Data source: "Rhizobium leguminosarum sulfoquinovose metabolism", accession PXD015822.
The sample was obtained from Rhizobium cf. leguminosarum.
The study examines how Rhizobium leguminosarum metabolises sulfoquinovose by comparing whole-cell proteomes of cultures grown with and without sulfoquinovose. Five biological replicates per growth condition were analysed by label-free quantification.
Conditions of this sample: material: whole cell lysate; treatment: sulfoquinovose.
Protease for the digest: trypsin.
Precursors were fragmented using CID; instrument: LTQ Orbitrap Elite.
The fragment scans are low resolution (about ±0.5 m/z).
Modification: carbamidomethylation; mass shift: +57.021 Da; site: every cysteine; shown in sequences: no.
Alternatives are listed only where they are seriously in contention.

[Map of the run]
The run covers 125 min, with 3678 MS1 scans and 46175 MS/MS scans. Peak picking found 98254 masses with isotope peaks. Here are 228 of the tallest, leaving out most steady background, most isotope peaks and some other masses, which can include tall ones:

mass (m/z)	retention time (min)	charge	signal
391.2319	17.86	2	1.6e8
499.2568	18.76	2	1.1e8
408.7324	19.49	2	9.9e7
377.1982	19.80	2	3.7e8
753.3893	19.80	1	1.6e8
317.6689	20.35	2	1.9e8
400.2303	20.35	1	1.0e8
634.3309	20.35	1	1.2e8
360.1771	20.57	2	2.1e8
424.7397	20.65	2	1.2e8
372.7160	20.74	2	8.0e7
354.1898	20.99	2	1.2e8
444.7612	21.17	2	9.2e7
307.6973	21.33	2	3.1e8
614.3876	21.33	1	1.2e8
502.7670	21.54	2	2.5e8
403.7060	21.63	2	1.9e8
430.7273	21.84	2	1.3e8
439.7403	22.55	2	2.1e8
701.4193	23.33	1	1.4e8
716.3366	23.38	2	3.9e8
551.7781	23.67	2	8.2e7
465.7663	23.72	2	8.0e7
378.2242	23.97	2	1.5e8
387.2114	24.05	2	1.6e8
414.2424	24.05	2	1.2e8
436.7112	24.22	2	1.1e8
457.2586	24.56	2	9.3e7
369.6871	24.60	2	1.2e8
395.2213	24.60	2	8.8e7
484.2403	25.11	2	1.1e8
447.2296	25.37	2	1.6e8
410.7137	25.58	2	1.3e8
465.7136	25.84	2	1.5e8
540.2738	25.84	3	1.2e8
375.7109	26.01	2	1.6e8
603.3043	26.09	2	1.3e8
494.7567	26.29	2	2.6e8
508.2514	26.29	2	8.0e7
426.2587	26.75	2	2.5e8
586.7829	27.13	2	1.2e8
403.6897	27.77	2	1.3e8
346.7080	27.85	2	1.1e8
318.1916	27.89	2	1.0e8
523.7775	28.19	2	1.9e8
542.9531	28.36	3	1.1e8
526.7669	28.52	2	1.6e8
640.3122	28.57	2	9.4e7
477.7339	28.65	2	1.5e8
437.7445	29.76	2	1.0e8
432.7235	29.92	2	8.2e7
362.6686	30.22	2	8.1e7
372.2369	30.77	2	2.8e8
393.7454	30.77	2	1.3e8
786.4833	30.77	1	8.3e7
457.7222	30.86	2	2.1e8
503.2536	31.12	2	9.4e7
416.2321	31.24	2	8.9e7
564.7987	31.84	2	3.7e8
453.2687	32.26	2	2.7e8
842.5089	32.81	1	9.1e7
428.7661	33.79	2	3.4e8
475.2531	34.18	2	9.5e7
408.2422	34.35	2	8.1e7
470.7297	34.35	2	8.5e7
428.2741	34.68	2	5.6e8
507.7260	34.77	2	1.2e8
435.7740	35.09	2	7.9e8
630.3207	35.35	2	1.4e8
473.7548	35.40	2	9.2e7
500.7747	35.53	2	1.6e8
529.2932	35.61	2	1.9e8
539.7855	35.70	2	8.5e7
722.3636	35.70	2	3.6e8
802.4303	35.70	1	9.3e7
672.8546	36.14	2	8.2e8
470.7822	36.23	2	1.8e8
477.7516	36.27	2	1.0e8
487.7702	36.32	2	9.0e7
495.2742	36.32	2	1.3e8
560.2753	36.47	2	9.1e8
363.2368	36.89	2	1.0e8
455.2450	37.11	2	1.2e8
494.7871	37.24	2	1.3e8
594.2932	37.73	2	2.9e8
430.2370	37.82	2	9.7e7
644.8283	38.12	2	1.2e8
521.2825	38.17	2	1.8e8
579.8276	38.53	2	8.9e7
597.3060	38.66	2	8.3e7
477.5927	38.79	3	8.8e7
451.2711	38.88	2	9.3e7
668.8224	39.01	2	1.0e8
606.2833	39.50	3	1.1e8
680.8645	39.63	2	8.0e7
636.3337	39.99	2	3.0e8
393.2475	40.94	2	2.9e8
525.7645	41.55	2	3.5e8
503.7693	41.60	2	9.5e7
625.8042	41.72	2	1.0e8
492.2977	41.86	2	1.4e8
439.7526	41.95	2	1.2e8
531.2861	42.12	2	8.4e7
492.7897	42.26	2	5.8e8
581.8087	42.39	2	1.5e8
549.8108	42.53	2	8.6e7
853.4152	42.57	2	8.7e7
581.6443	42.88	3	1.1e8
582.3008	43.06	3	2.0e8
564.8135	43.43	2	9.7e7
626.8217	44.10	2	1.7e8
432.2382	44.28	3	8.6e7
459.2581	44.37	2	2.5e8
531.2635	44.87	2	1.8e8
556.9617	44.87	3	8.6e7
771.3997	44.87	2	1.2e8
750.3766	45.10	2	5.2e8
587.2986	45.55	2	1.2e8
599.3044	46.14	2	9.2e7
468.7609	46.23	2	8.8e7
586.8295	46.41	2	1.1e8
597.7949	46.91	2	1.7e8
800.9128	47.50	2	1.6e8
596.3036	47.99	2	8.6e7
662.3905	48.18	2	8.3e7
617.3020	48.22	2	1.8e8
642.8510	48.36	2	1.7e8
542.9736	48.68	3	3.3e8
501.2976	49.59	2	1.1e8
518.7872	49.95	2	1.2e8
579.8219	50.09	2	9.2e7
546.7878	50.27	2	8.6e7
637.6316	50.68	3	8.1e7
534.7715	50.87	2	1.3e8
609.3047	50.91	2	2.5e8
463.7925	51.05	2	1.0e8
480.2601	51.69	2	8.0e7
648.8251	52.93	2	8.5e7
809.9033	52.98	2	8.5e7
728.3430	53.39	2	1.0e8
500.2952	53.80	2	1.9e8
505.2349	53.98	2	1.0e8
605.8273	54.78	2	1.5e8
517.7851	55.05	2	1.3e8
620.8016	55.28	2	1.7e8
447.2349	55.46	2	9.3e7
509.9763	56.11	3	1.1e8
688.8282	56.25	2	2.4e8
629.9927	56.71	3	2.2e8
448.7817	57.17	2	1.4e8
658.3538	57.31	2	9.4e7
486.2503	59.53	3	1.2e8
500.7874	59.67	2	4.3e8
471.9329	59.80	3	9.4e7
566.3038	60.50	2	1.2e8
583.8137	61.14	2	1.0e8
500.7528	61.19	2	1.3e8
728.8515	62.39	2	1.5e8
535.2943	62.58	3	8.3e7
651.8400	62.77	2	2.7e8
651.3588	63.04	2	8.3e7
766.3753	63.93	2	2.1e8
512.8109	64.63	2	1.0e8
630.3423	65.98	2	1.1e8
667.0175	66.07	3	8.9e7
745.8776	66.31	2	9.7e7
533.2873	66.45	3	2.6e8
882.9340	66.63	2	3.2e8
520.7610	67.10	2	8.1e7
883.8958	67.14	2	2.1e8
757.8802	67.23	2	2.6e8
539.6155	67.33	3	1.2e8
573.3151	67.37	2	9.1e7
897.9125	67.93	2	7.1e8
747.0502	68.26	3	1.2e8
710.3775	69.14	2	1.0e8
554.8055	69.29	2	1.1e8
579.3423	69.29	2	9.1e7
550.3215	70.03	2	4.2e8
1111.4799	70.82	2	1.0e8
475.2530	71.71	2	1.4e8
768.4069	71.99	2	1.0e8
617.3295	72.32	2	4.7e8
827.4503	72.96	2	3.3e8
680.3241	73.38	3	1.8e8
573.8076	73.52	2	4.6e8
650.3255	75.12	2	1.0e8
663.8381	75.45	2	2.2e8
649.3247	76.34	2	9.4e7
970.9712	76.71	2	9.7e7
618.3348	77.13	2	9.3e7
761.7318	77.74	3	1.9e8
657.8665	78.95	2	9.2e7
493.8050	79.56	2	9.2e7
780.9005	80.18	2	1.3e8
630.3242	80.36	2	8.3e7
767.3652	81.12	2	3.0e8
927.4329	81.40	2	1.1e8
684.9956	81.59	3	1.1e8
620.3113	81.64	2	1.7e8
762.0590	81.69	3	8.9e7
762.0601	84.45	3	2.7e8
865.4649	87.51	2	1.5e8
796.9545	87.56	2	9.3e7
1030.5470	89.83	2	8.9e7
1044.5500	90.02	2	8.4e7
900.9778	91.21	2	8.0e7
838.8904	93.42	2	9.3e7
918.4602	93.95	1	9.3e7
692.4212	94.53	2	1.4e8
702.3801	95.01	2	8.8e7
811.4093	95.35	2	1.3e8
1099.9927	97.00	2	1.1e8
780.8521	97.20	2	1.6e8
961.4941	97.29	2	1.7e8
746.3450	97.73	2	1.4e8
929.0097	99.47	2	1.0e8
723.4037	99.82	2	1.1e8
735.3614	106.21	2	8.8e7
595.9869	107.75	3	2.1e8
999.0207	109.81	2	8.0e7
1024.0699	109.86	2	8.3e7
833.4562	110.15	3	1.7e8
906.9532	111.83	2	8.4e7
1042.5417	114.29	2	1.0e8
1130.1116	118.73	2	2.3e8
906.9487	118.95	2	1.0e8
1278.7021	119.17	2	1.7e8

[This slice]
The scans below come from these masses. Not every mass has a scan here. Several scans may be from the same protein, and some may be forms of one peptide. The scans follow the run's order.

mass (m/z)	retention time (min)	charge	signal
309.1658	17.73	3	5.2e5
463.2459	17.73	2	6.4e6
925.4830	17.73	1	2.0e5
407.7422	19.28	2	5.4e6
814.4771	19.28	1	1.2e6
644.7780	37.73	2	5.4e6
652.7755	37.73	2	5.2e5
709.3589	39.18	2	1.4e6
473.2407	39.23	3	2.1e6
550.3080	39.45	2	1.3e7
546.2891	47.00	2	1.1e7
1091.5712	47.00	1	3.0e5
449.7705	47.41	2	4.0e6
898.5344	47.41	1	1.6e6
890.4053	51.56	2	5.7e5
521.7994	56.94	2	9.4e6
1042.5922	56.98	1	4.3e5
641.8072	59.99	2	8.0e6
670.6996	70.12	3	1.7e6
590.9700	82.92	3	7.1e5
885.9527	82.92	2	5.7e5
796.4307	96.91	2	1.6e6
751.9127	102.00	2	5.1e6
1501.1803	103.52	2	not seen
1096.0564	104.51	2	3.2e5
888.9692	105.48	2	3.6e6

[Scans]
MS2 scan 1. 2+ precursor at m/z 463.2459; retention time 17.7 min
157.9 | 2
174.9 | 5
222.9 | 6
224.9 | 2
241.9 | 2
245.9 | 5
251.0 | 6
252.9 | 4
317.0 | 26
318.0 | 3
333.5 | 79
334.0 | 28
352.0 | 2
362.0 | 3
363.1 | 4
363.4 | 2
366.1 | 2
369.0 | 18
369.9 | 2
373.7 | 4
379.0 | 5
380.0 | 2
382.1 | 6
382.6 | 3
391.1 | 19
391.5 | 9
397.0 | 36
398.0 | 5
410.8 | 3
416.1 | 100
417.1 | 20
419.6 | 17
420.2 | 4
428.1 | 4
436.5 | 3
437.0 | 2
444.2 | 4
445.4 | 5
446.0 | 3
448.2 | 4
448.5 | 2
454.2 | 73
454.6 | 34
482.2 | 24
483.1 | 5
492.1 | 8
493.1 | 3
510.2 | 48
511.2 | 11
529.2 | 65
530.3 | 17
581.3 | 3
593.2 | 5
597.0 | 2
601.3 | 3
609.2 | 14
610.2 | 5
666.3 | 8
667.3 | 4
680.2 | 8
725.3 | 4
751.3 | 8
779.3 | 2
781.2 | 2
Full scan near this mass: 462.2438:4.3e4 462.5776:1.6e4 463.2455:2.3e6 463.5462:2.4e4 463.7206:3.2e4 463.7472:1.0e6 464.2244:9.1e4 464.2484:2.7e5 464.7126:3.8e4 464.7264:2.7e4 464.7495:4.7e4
Proposed sequence: SGDHIVAAR (confidence 0.99)
Explained peaks:
y4 416.1
y6 2+ 333.5
precursor-H2O 2+ 454.2
y5 529.2
b5 510.2
b4 397.0
y3 317.0
a5 482.2
y4 13C 417.1
y7 2+ 391.1
y8 2+ 419.6
y5 13C 530.3
b6 609.2
b5 13C 511.2
b5-H2O 492.1
b8 751.3
y6 666.3
b7 680.2
b4-H2O 379.0
b6 13C 610.2
b4 13C 398.0
y6 13C 667.3
b5-H2O 13C 493.1

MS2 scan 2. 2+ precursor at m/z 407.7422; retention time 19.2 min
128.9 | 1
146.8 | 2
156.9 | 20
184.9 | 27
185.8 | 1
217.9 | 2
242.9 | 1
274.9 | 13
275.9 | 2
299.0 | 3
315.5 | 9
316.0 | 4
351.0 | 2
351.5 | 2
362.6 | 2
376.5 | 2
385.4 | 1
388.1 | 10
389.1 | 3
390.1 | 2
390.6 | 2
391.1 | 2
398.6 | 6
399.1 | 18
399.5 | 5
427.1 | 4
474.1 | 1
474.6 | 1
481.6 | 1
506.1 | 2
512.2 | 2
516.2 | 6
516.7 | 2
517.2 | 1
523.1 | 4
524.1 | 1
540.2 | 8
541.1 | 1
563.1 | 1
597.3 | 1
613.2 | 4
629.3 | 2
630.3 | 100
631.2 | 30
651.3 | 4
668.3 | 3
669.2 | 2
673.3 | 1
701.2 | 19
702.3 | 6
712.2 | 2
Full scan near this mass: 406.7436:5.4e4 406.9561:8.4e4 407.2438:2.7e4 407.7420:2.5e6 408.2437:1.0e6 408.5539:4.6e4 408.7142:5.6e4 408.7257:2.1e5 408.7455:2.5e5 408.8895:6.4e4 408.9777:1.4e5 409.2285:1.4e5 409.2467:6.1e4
Proposed sequence: LANQIGAK (confidence 0.99)
Explained peaks:
y6 630.3
y6 13C 631.2
b2 184.9
a2 156.9
y7 701.2
y3 274.9
y4 388.1
y6 2+ 315.5
b5 540.2
precursor-H2O 2+ 398.6
y7 13C 702.3
y5 516.2
b5-NH3 523.1
y6-NH3 613.2
b4 427.1
y4 13C 389.1
b7 668.3
b3 299.0
y7 2+ 351.0
y2 217.9
b5 13C 541.1
b5-NH3 13C 524.1

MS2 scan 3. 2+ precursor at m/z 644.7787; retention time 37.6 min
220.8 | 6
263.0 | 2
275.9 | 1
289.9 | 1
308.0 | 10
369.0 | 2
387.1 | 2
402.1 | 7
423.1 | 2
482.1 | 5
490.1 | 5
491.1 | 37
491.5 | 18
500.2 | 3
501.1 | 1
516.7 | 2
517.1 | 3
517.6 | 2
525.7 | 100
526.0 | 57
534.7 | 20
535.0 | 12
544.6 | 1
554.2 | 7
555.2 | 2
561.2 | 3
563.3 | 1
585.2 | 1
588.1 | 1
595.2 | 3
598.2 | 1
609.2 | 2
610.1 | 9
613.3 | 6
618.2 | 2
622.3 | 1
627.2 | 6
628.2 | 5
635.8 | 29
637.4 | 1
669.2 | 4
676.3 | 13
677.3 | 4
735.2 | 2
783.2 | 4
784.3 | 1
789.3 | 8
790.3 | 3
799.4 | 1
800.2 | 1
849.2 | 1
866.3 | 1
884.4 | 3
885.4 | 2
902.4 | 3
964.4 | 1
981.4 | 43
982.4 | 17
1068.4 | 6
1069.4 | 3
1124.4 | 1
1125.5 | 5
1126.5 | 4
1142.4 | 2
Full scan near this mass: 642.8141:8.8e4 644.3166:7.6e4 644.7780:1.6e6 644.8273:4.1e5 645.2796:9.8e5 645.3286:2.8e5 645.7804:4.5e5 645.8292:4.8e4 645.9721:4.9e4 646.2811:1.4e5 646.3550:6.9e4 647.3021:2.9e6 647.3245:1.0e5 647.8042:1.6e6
Proposed sequence: YGSPTNDMFEK (confidence 0.99)
Explained peaks:
y9-H2O 2+ 525.7
y8 981.4
y8 2+ 491.1
precursor-H2O 2+ 635.8
y9 2+ 534.7
y8 13C 982.4
b3 308.0
y4 554.2
y9 1068.4
y8-H2O 2+ 482.1
y6 783.2
y5 669.2
y9 13C 1069.4
y7 884.4
y3 423.1
b7 735.2
b10 1142.4
y4 13C 555.2
y7 13C 885.4
y6 13C 784.3

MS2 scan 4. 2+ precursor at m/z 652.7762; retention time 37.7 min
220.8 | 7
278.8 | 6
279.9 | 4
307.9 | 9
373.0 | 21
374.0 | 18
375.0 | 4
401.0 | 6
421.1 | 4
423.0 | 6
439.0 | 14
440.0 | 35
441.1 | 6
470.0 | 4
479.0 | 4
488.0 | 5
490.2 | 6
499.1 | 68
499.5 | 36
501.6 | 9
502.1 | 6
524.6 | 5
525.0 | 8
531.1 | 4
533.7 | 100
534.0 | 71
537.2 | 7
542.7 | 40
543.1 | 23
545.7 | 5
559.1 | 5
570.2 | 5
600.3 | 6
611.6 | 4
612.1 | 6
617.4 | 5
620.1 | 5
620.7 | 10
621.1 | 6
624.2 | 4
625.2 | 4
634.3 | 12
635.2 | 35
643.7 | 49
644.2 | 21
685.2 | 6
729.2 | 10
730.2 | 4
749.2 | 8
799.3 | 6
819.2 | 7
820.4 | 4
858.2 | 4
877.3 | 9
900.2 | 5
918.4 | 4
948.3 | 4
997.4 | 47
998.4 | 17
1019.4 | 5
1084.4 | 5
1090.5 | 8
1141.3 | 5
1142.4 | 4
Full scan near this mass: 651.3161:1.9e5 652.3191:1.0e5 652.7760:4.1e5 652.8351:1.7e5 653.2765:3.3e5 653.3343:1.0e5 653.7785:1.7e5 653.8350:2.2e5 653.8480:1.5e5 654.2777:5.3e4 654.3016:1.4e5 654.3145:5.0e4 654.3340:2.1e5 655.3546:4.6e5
Against scan 3, this peptide measures about 16.00 Da heavier. Shared peaks include scan 3's b3 and y3. Shifted by that mass: that scan's y4 to 570.2, y5 to 685.2, y6 to 799.3, y7 to 900.2, y8 to 997.4.
Proposed sequence: YGSPTNDM(ox)FEK (confidence 0.99)
Explained peaks:
y9-H2O 2+ 533.7
y8 2+ 499.1
precursor-H2O 2+ 643.7
y8 997.4
y9 2+ 542.7
y8 13C 998.4
b3 307.9
y5 685.2
y6 799.3
y3 423.0
y4 570.2
b6 620.1
y7 900.2
b5-H2O 488.0
y9 1084.4

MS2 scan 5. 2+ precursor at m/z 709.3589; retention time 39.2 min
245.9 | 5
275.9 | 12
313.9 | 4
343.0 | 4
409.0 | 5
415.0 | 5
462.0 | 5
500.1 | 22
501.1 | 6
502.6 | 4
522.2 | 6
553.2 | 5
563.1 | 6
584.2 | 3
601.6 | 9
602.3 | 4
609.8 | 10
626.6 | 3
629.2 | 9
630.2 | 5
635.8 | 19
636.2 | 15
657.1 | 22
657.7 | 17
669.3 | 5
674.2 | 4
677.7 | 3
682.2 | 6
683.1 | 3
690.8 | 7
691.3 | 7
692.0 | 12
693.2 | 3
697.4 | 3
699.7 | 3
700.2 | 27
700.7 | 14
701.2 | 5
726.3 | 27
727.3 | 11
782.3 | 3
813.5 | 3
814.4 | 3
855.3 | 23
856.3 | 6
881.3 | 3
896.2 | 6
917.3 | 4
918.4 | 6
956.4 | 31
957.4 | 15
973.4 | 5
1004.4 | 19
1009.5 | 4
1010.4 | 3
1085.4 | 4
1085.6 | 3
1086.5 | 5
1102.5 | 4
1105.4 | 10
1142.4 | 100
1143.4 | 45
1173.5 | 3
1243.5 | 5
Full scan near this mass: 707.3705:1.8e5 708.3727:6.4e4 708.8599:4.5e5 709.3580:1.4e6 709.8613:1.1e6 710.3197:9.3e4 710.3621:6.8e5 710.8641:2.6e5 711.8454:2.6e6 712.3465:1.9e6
Proposed sequence: FKGETEGFIYAR (confidence 0.99)
Explained peaks:
y10 1142.4
y10 13C 1143.4
y8 956.4
precursor-H2O 2+ 700.2
y6 726.3
y7 855.3
y11 2+ 635.8
y8 13C 957.4
b2 275.9
y6 13C 727.3
y4 522.2
b8 896.2
y7 13C 856.3
b5 563.1
b4 462.0
y5 669.3
y3 409.0
y2 245.9
b11 1243.5
b6-H2O 674.2
b9 1009.5
y9 1085.4
b9 13C 1010.4

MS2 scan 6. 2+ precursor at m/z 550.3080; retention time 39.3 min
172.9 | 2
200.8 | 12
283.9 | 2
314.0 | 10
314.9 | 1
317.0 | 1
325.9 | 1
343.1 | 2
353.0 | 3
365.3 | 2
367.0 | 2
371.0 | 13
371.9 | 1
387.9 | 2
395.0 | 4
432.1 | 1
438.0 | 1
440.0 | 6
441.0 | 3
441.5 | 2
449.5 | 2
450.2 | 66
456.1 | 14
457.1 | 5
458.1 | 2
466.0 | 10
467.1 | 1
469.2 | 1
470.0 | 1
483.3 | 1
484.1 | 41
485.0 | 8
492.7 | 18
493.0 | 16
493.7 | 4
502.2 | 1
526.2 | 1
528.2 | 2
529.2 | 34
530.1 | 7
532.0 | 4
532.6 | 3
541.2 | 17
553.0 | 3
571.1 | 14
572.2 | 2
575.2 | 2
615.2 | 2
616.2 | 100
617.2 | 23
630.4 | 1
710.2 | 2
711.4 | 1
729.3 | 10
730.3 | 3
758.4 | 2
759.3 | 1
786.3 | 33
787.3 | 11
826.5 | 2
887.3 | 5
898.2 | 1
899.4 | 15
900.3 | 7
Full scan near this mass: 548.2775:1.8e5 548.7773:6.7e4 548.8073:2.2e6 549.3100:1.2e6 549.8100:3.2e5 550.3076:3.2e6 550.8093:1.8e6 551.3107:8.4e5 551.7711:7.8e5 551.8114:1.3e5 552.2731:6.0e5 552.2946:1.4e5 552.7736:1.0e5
Proposed sequence: AELGISPGTVR (confidence 0.99)
Explained peaks:
y6 616.2
y9 2+ 450.2
b5 484.1
y5 529.2
y8 786.3
y6 13C 617.2
precursor-H2O 2+ 541.2
y9 899.4
b6 571.1
a5 456.1
b4 371.0
b2 200.8
y8 13C 787.3
b5-H2O 466.0
y7 729.3
b3 314.0
b5 13C 485.0
y5 13C 530.1
y9 13C 900.3
b6-H2O 553.0
y7 13C 730.3
b4-H2O 353.0
a2 172.9
b6 13C 572.2
b5-H2O 13C 467.1
b4 13C 371.9

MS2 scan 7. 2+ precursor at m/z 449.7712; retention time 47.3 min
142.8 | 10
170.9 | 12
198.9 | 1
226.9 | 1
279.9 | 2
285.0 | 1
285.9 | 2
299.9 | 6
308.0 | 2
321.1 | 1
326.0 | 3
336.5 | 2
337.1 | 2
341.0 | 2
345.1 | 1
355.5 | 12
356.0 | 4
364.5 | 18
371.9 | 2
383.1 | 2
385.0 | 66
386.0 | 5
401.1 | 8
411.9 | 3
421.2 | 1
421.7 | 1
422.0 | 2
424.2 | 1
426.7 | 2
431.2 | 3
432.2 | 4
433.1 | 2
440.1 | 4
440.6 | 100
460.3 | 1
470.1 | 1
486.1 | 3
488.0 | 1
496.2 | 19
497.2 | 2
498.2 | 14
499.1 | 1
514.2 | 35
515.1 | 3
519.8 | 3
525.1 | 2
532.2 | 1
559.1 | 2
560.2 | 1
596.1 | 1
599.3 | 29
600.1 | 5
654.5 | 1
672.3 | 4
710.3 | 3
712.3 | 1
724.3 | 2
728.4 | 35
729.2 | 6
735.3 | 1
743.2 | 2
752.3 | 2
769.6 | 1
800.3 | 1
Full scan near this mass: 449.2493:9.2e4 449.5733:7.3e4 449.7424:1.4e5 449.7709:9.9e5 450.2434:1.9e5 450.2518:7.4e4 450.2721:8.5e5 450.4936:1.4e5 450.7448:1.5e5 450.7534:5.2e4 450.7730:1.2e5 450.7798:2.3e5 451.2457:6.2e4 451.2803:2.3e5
Proposed sequence: GIETLPLR (confidence 0.98)
Explained peaks:
precursor-H2O 2+ 440.6
y3 385.0
y6 728.4
b5 514.2
y5 599.3
b5-H2O 496.2
y6 2+ 364.5
y4 498.2
b2 170.9
y6-H2O 2+ 355.5
a2 142.8
b4 401.1
y6 13C 729.2
y3 13C 386.0
b5 13C 515.1
a5 486.1
y6-H2O 710.3
b7 724.3
b5-H2O 13C 497.2
y4 13C 499.1

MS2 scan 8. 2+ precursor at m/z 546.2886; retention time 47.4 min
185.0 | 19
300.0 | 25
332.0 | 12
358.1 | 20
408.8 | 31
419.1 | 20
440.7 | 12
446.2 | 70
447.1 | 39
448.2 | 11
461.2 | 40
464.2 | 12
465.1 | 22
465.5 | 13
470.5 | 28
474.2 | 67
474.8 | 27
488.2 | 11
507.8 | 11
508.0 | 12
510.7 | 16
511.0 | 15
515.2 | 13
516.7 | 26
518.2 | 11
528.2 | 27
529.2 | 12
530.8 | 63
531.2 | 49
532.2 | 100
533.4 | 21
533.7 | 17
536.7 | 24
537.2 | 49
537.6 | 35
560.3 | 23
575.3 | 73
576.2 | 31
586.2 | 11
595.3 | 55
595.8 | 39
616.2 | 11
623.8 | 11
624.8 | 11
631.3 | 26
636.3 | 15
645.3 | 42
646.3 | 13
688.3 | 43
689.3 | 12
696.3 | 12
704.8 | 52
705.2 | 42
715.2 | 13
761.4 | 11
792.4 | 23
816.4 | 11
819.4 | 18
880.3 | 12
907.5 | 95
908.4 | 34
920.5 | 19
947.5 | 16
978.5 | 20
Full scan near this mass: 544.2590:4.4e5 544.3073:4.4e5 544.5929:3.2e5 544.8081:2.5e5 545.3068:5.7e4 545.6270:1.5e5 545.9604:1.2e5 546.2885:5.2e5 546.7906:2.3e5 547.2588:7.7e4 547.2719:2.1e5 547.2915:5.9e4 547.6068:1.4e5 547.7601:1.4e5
Proposed sequence: IADFLAEQGK (confidence 0.99)
Explained peaks:
y5 532.2
y8 907.5
precursor-H2O 2+ 537.2
y6 645.3
y4 461.2
y8 13C 908.4
b6 631.3
b3 300.0
b5 560.3
y7 792.4
y5 13C 533.4
a4 419.1
y9 978.5
b2 185.0
y5-NH3 515.2
y6 13C 646.3
y3 332.0

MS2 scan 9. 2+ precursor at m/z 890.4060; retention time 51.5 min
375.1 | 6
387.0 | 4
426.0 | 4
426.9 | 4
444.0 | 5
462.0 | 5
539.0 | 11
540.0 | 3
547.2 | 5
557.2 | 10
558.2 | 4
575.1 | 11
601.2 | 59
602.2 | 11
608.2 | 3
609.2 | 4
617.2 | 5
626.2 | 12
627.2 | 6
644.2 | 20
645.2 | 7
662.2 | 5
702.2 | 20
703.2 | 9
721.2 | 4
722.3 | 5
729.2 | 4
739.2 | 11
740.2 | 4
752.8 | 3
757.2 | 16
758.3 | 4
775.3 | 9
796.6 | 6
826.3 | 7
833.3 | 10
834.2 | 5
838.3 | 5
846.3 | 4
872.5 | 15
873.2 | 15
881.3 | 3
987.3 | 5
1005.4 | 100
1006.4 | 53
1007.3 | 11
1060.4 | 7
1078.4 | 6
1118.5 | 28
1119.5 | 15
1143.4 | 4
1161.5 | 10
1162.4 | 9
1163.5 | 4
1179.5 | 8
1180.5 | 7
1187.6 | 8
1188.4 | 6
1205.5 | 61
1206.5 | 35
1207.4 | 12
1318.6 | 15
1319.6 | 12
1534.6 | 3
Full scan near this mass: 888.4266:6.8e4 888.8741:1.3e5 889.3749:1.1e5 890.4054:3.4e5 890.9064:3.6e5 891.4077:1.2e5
Proposed sequence: STSGEISIN(deam)GMTPEEAR (confidence 0.90)
Explained peaks:
y9 1005.4
y11 1205.5
y5 601.2
y9 13C 1006.4
y11 13C 1206.5
y10 1118.5
y6 702.2
b7-H2O 644.2
b8-H2O 757.2
y12 1318.6
b9-NH3 or y8-NH3 873.2
y10 13C 1119.5
y12 13C 1319.6
b6 575.1
y5 13C 602.2
b6-H2O 557.2
b12-H2O 1161.5
y7 833.3
y6 13C 703.2
b8 775.3
b12 1179.5
y11-H2O 1187.6
b11-H2O 1060.4
b12 13C 1180.5
b11 1078.4
y3 375.1
b7 662.2
y9-H2O 987.3
y7 13C 834.2
b5 462.0
a6 547.2
b5-H2O 444.0
b8-H2O 13C 758.3
precursor-H2O 2+ 881.3
b15 1534.6
y14 2+ 752.8

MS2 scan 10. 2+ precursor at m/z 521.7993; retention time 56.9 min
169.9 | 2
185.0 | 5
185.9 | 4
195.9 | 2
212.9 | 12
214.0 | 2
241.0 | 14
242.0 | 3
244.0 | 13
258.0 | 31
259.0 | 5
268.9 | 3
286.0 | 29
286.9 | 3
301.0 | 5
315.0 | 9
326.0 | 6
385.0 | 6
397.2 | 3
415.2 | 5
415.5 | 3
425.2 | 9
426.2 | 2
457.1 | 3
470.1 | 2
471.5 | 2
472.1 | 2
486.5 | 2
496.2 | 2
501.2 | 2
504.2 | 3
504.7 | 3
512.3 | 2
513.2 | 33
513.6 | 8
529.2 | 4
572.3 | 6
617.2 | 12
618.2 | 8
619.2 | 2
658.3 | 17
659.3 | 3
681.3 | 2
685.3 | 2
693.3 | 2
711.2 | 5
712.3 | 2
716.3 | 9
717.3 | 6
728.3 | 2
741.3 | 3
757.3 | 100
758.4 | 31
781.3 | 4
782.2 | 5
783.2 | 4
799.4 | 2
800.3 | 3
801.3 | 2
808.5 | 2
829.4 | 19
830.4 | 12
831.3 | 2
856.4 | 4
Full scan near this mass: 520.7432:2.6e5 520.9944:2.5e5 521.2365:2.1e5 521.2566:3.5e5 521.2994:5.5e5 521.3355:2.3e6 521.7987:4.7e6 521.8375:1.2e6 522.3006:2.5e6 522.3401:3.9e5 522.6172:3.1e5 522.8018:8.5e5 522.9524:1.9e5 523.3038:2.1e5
Proposed sequence: WVVETLAPK (confidence 0.99)
Explained peaks:
y7 757.3
a2 258.0
y7 13C 758.4
b2 286.0
y6 658.3
y2 244.0
y3 315.0
b3 385.0
y8 856.4
y5 529.2
b7-H2O 781.3
y6 13C 659.3
b6 728.3
b7 799.4
y5-NH3 512.3

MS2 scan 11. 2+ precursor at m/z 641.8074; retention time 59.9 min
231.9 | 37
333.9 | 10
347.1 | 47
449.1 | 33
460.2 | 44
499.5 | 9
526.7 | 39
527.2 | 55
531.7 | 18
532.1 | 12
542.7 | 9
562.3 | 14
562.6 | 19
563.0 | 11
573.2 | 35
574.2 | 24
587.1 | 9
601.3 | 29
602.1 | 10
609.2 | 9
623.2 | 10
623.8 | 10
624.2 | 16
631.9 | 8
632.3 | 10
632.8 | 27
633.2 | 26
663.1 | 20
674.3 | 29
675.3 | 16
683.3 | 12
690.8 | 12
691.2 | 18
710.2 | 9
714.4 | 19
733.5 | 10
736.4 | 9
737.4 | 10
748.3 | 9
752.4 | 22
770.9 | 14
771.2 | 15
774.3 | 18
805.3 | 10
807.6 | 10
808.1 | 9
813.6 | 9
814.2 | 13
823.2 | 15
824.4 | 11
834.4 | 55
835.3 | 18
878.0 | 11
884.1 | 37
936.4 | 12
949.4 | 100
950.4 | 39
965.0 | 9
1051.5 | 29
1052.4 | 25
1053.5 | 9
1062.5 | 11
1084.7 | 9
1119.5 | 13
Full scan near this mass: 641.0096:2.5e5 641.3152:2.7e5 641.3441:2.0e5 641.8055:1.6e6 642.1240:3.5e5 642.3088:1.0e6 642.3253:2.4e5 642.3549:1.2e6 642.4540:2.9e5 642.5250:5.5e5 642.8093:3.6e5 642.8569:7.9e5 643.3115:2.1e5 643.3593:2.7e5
Proposed sequence: YGIDCTLIDGR (confidence 0.99)
Explained peaks:
y8 949.4
y7 834.4
y3 347.1
y4 460.2
y8 13C 950.4
y2 231.9
y5 573.2
b4 449.1
y6 674.3
b9 1051.5
precursor-H2O 2+ 632.8
y7 13C 835.3
y9 2+ 531.7
y6 13C 675.3
b7 823.2
y10 1119.5
b8 936.4
y9 1062.5
b7-H2O 805.3
b5 609.2
b6 710.2

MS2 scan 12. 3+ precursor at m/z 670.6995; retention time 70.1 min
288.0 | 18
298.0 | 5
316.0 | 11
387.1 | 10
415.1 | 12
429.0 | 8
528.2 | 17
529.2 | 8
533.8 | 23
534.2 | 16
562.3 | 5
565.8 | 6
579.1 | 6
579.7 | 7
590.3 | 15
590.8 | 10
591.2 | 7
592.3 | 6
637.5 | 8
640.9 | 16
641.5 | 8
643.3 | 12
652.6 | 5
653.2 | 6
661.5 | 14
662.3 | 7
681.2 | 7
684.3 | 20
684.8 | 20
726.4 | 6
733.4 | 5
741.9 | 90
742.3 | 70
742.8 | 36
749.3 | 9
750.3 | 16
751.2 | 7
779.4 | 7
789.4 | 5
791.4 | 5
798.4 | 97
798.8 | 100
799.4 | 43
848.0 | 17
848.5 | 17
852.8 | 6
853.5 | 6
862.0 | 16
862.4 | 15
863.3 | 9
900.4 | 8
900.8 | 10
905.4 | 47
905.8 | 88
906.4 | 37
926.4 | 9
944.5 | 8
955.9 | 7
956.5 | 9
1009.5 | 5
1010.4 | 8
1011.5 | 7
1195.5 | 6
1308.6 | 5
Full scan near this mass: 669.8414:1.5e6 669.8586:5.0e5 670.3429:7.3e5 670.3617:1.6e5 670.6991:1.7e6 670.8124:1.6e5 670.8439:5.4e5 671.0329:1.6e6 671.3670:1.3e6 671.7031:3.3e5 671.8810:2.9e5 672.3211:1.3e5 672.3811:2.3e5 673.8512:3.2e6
Proposed sequence: VTDVIDSTLPAERPLDIR (confidence 0.99)
Explained peaks:
y14 2+ 798.8
y13 2+ 741.9
y16 2+ 905.8
y9 2+ 533.8
y12 2+ 684.8
y2 or a3 288.0
y15 2+ 848.0
b5 528.2
y11 2+ 640.9
b16 2+ 862.0
y10 2+ 590.3
b4 415.1
b6 643.3
b3 316.0
a4 387.1
b9-H2O 926.4
b9 944.5
b5 13C 529.2
y17 2+ 955.9
b16-H2O 2+ 852.8
y15 3+ 565.8
y14-H2O 2+ 789.4
b3-H2O 298.0

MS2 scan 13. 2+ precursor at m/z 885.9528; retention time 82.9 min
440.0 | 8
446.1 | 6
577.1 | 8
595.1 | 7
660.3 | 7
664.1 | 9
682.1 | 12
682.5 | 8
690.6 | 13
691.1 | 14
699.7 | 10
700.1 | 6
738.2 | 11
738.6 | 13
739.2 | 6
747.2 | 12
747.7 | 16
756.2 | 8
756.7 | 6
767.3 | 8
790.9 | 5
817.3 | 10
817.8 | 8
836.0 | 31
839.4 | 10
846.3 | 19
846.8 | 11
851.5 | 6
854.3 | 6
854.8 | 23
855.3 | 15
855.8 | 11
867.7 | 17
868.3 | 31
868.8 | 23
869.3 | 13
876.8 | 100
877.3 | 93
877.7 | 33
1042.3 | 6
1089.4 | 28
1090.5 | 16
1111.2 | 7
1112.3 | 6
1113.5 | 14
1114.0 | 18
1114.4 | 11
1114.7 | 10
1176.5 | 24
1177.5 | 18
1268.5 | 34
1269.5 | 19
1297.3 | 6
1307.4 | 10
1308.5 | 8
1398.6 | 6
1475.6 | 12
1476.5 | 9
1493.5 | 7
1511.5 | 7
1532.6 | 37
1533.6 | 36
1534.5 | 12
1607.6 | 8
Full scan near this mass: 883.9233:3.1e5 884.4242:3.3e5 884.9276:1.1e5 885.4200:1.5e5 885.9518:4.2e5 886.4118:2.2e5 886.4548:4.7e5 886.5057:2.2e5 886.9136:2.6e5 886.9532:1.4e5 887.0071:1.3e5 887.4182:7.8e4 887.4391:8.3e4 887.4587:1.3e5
Proposed sequence: HTGPAMSPFNAWTLLK (confidence 0.99)
Explained peaks:
precursor-H2O 2+ 876.8
y14 1532.6
y14 13C 1533.6
y9 1089.4
y10 1176.5
y10 13C 1177.5
y9 13C 1090.5
y13 2+ 738.6
b7 682.1
y13 1475.6
y11 1307.4
b13 2+ 699.7
y15 2+ 817.3
y13 13C 1476.5
b7-H2O 664.1
b6-H2O 577.1
b14 2+ 756.2
y11 13C 1308.5
b15-NH3 1607.6
b14 1511.5
b6 595.1
b14-H2O 1493.5
b11 1111.2
y5 660.3
b12 1297.3
b5-H2O 446.1
b13 1398.6

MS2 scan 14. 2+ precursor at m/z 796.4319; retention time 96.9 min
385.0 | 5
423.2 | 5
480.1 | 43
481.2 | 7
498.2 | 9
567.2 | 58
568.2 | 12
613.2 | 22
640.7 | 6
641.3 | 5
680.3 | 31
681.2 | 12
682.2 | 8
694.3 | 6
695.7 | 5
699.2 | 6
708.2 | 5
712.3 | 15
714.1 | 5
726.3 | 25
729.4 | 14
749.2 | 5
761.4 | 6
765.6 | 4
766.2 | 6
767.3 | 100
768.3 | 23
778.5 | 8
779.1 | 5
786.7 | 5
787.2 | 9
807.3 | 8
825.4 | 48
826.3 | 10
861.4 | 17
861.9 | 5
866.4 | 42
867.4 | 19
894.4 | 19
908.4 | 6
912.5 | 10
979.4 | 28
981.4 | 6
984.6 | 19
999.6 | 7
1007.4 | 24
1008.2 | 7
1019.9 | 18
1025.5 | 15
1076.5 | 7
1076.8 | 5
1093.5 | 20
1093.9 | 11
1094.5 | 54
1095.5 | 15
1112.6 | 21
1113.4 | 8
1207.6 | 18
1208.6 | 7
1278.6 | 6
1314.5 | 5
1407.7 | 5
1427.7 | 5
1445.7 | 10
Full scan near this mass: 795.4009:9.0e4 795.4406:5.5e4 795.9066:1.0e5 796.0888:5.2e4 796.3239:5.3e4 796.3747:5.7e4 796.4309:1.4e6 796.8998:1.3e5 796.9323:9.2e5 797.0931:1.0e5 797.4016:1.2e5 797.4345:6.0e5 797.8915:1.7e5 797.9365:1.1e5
Proposed sequence: IAEALDLVSLSGFEK (confidence 0.99)
Explained peaks:
y7 767.3
y5 567.2
y10 1094.5
b8 825.4
y4 480.1
y8 866.4
y6 680.3
y9 979.4
b7 726.3
b10-H2O 1007.4
y7 13C 768.3
b6 613.2
b11 1112.6
y8 13C 867.4
b9-H2O 894.4
y11 1207.6
y10 13C 1095.5
b10 1025.5
y5 13C 568.2
y6 13C 681.2
b9 912.5
b8 13C 826.3
b14 1445.7
b5 498.2
precursor-H2O 2+ 787.2
b11 13C 1113.4
b8-H2O 807.3
y10-H2O 1076.5
b10-H2O 13C 1008.2
y11 13C 1208.6
y4 13C 481.2
y12 1278.6
b4 385.0
b14-H2O 1427.7
y13 1407.7
y3 423.2

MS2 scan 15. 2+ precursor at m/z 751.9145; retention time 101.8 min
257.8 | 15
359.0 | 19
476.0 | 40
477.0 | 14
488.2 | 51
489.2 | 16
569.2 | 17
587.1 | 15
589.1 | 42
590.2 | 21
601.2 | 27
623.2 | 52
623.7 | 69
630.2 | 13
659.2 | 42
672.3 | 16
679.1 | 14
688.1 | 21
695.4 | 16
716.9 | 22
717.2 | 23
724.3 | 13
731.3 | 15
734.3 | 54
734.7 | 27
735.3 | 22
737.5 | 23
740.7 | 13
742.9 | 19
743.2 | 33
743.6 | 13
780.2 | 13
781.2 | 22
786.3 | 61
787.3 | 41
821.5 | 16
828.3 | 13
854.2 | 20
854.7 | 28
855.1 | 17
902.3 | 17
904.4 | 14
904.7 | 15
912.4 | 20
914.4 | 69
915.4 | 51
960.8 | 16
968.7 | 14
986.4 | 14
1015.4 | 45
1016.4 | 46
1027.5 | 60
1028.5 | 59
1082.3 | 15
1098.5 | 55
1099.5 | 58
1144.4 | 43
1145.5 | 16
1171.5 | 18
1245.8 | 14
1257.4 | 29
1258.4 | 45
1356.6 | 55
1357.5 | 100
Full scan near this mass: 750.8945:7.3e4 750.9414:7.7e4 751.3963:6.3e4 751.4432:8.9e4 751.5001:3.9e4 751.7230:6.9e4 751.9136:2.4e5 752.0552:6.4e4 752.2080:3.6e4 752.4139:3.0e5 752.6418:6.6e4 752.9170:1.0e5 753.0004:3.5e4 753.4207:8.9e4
Proposed sequence: DAAFALQNALEIVK (confidence 0.95)
Explained peaks:
y11 2+ 623.7
y8 914.4
y7 786.3
y9 1027.5
b13 1356.6
y10 1098.5
y8 13C 915.4
y4 488.2
b10 1015.4
b11 1144.4
b6 589.1
b5 476.0
b12 1257.4
y5 601.2
b7 717.2
b6 13C 590.2
precursor-H2O 2+ 742.9
y3 359.0
b9 902.3
y6 672.3
y4 13C 489.2
b11 13C 1145.5
b3 257.8
b5 13C 477.0

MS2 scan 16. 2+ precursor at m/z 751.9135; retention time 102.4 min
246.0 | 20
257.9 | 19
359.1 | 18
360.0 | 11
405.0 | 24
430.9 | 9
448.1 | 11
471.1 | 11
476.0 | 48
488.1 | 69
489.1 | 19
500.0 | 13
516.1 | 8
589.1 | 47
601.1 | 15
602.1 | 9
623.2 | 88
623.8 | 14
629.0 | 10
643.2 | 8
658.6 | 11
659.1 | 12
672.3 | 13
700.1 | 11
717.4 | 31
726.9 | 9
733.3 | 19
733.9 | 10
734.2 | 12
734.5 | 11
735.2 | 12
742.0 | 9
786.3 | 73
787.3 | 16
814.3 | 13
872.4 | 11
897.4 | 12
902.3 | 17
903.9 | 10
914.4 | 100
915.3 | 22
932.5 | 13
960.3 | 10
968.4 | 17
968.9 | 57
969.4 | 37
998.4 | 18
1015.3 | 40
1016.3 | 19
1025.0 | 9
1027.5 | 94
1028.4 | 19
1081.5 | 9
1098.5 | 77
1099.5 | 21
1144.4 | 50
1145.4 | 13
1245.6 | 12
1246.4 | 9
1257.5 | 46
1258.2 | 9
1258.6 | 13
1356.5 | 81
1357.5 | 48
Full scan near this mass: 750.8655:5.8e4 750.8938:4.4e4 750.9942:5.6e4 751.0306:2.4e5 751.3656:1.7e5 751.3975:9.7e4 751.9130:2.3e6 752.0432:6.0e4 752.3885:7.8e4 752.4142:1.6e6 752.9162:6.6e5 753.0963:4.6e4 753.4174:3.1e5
Same precursor as scan 15. Recurring here: scan 15's y3, y4, y5, y6, y7, y8, y9 and y10.
Proposed sequence: DAAFALQNALEIVK (confidence 0.99)
Explained peaks:
y8 914.4
y9 1027.5
y11 2+ 623.2
b13 1356.5
y10 1098.5
y7 786.3
y4 488.1
b11 1144.4
b5 476.0
b13 13C 1357.5
b6 589.1
b12 1257.5
b10 1015.3
b4 405.0
y8 13C 915.3
y10 13C 1099.5
y2 246.0
y9 13C 1028.4
b10 13C 1016.3
y4 13C 489.1
b3 257.9
y3 359.1
b9 902.3
y7 13C 787.3
y5 601.1
b11 13C 1145.4
b8-NH3 814.3
y6 672.3
y11 1245.6
y4-NH3 471.1
b7-NH3 700.1
a5 448.1

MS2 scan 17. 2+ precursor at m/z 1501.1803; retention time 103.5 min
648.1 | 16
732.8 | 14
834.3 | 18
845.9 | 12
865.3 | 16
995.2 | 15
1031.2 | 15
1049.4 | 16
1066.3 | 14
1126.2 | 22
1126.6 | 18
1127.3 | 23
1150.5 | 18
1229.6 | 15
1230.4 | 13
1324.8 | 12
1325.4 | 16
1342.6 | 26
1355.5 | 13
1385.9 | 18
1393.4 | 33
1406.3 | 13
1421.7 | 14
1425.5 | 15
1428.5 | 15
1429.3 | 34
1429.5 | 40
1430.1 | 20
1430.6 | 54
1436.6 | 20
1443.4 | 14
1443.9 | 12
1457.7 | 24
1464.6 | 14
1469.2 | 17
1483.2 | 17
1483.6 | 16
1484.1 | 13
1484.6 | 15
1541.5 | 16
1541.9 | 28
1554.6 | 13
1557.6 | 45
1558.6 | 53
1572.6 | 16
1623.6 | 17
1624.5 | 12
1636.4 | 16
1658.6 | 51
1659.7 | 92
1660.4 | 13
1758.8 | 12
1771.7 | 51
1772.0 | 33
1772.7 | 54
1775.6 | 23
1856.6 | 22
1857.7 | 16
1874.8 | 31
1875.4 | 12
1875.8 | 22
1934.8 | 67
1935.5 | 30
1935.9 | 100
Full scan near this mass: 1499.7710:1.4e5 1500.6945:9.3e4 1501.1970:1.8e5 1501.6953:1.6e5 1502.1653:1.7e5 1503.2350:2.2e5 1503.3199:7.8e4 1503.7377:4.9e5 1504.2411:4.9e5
Proposed sequence: SQYGETSEAIYLTQ(deam)GFVYETSEAAEAR (confidence 0.85)
Explained peaks:
y17 1935.9
y15 1659.7
y14 1558.6
y13 1429.5
y25 2+ 1393.4
b12 1342.6
y26 2+ 1457.7
y10 1126.2
y8 834.3
b12-NH3 1325.4
b8-NH3 865.3
b10-NH3 1049.4
b14 1572.6
b6-H2O 648.1
y14-NH3 1541.5
b11 1229.6
b13-H2O 1425.5
b13 1443.4
b10 1066.3
b14-H2O 1554.6
y12-NH3 1355.5
b16-H2O 1758.8

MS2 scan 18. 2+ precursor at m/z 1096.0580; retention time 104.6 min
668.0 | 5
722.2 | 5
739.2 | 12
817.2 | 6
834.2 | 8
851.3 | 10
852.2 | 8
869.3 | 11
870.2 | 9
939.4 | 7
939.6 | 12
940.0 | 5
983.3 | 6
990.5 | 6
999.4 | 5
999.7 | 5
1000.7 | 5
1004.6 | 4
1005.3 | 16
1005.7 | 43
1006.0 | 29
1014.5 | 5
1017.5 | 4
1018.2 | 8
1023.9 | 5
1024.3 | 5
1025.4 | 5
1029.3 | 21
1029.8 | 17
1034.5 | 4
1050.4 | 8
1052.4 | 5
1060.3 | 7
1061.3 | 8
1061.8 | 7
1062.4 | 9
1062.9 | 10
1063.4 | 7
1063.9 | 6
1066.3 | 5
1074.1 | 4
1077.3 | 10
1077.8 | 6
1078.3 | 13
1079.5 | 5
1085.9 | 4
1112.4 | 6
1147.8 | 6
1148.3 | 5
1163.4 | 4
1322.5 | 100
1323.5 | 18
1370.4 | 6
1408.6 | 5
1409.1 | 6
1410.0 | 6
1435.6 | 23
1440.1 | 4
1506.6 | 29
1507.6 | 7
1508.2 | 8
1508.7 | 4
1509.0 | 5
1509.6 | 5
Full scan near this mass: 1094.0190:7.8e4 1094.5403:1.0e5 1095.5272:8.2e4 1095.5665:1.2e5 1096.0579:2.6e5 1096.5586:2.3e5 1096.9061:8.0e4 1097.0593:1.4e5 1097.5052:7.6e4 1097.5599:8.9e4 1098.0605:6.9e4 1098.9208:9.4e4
Proposed sequence: TIENNIALPLEIMGYSGAER (confidence 0.90)
Explained peaks:
y12 1322.5
y14 1506.6
y13 1435.6
y12 13C 1323.5
y7 or b7-NH3 739.2
b8 869.3
b8-H2O 851.3
b10-NH3 1062.4
y8 870.2
y14 13C 1507.6
y10 1112.4
y9 983.3
y7-NH3 722.2
b14 1509.6

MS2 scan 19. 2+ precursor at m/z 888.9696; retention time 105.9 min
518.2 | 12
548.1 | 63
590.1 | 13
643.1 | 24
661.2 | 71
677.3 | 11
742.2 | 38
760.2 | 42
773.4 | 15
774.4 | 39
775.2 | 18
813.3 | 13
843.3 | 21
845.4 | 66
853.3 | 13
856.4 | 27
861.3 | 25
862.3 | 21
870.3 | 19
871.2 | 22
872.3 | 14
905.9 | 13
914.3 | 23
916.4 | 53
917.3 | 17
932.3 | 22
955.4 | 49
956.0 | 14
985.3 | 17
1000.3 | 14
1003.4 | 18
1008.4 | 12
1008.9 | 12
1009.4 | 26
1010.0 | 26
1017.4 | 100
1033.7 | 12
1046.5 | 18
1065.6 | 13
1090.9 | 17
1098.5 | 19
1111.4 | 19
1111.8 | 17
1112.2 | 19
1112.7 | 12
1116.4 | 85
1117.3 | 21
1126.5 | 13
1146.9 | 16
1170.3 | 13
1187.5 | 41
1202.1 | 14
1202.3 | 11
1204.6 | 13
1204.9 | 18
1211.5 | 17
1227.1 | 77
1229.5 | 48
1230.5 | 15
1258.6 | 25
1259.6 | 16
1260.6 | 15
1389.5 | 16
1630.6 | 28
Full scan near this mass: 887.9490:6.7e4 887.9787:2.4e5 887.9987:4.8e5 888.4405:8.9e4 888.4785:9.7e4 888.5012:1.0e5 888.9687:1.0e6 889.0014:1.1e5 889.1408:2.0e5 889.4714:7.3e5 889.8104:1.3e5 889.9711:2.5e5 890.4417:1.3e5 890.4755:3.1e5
Proposed sequence: ATASGMAAVTAAILCQLK (confidence 0.99)
Explained peaks:
y9 1017.4
y10 or b13 1116.4
y5 or b8 661.2
y7 845.4
y4 548.1
y8 916.4
b14 1229.5
b9 760.2
y11 1187.5
y6 774.4
b9-H2O 742.2
b17 1630.6
y12 1258.6
b10 861.3
b8-H2O 643.1
b11-H2O 914.3
b11 932.3
b10-H2O 843.3
y10-H2O or b13-H2O 1098.5
b12 1003.4
b14-H2O 1211.5
b12-H2O 985.3
y8 13C 917.3
b15 or y13 1389.5
y12 13C 1259.6
b14 13C 1230.5
b7 590.1
y17 2+ 853.3

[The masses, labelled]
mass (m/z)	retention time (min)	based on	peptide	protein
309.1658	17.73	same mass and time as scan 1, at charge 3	SGDHIVAAR	a variant or close relative of metZ
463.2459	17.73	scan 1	SGDHIVAAR	a variant or close relative of metZ
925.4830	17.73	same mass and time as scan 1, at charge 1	SGDHIVAAR	a variant or close relative of metZ
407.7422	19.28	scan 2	LANQIGAK	metZ
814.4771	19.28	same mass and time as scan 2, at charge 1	LANQIGAK	metZ
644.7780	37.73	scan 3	YGSPTNDMFEK	metZ
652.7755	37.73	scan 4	YGSPTNDM(ox)FEK	metZ
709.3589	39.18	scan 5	FKGETEGFIYAR	metZ
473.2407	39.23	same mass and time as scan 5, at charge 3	FKGETEGFIYAR	metZ
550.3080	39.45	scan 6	AELGISPGTVR	metZ
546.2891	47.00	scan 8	IADFLAEQGK	metZ
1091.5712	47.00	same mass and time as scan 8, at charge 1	IADFLAEQGK	metZ
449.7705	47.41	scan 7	GIETLPLR	metZ
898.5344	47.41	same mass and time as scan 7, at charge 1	GIETLPLR	metZ
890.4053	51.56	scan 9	STSGEISIN(deam)GMTPEEAR	Sulfonate ABC transporter ATP-binding protein (A0A154IDK9)
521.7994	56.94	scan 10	WVVETLAPK	metZ
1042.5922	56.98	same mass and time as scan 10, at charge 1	WVVETLAPK	metZ
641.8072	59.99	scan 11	YGIDCTLIDGR	metZ
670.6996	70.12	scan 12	VTDVIDSTLPAERPLDIR	Sulfonate ABC transporter ATP-binding protein (A0A154IDK9)
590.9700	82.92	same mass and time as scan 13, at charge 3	HTGPAMSPFNAWTLLK	metZ
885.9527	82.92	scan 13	HTGPAMSPFNAWTLLK	metZ
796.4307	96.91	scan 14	IAEALDLVSLSGFEK	Sulfonate ABC transporter ATP-binding protein (A0A154IDK9)
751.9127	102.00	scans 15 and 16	DAAFALQNALEIVK	metZ
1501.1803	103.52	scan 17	SQYGETSEAIYLTQ(deam)GFVYETSEAAEAR	metZ
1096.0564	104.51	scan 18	TIENNIALPLEIMGYSGAER	Sulfonate ABC transporter ATP-binding protein (A0A154IDK9)
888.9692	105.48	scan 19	ATASGMAAVTAAILCQLK	metZ

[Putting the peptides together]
- Scans 1, 2, 3, 4, 5, 6, 7, 8, 10, 11, 13, 15, 16, 17 and 19: 13 peptides of O-succinylhomoserine sulfhydrylase (metZ, A0A2Z4YIH1, Rhizobium leguminosarum) or of its close relatives.
- Scans 9, 12, 14 and 18: 4 peptides of Sulfonate ABC transporter ATP-binding protein (A4A59_25680, A0A154IDK9, Rhizobium leguminosarum). These scans cover residues 62-78, 97-116, 120-134 and 220-237 of its 258 residues.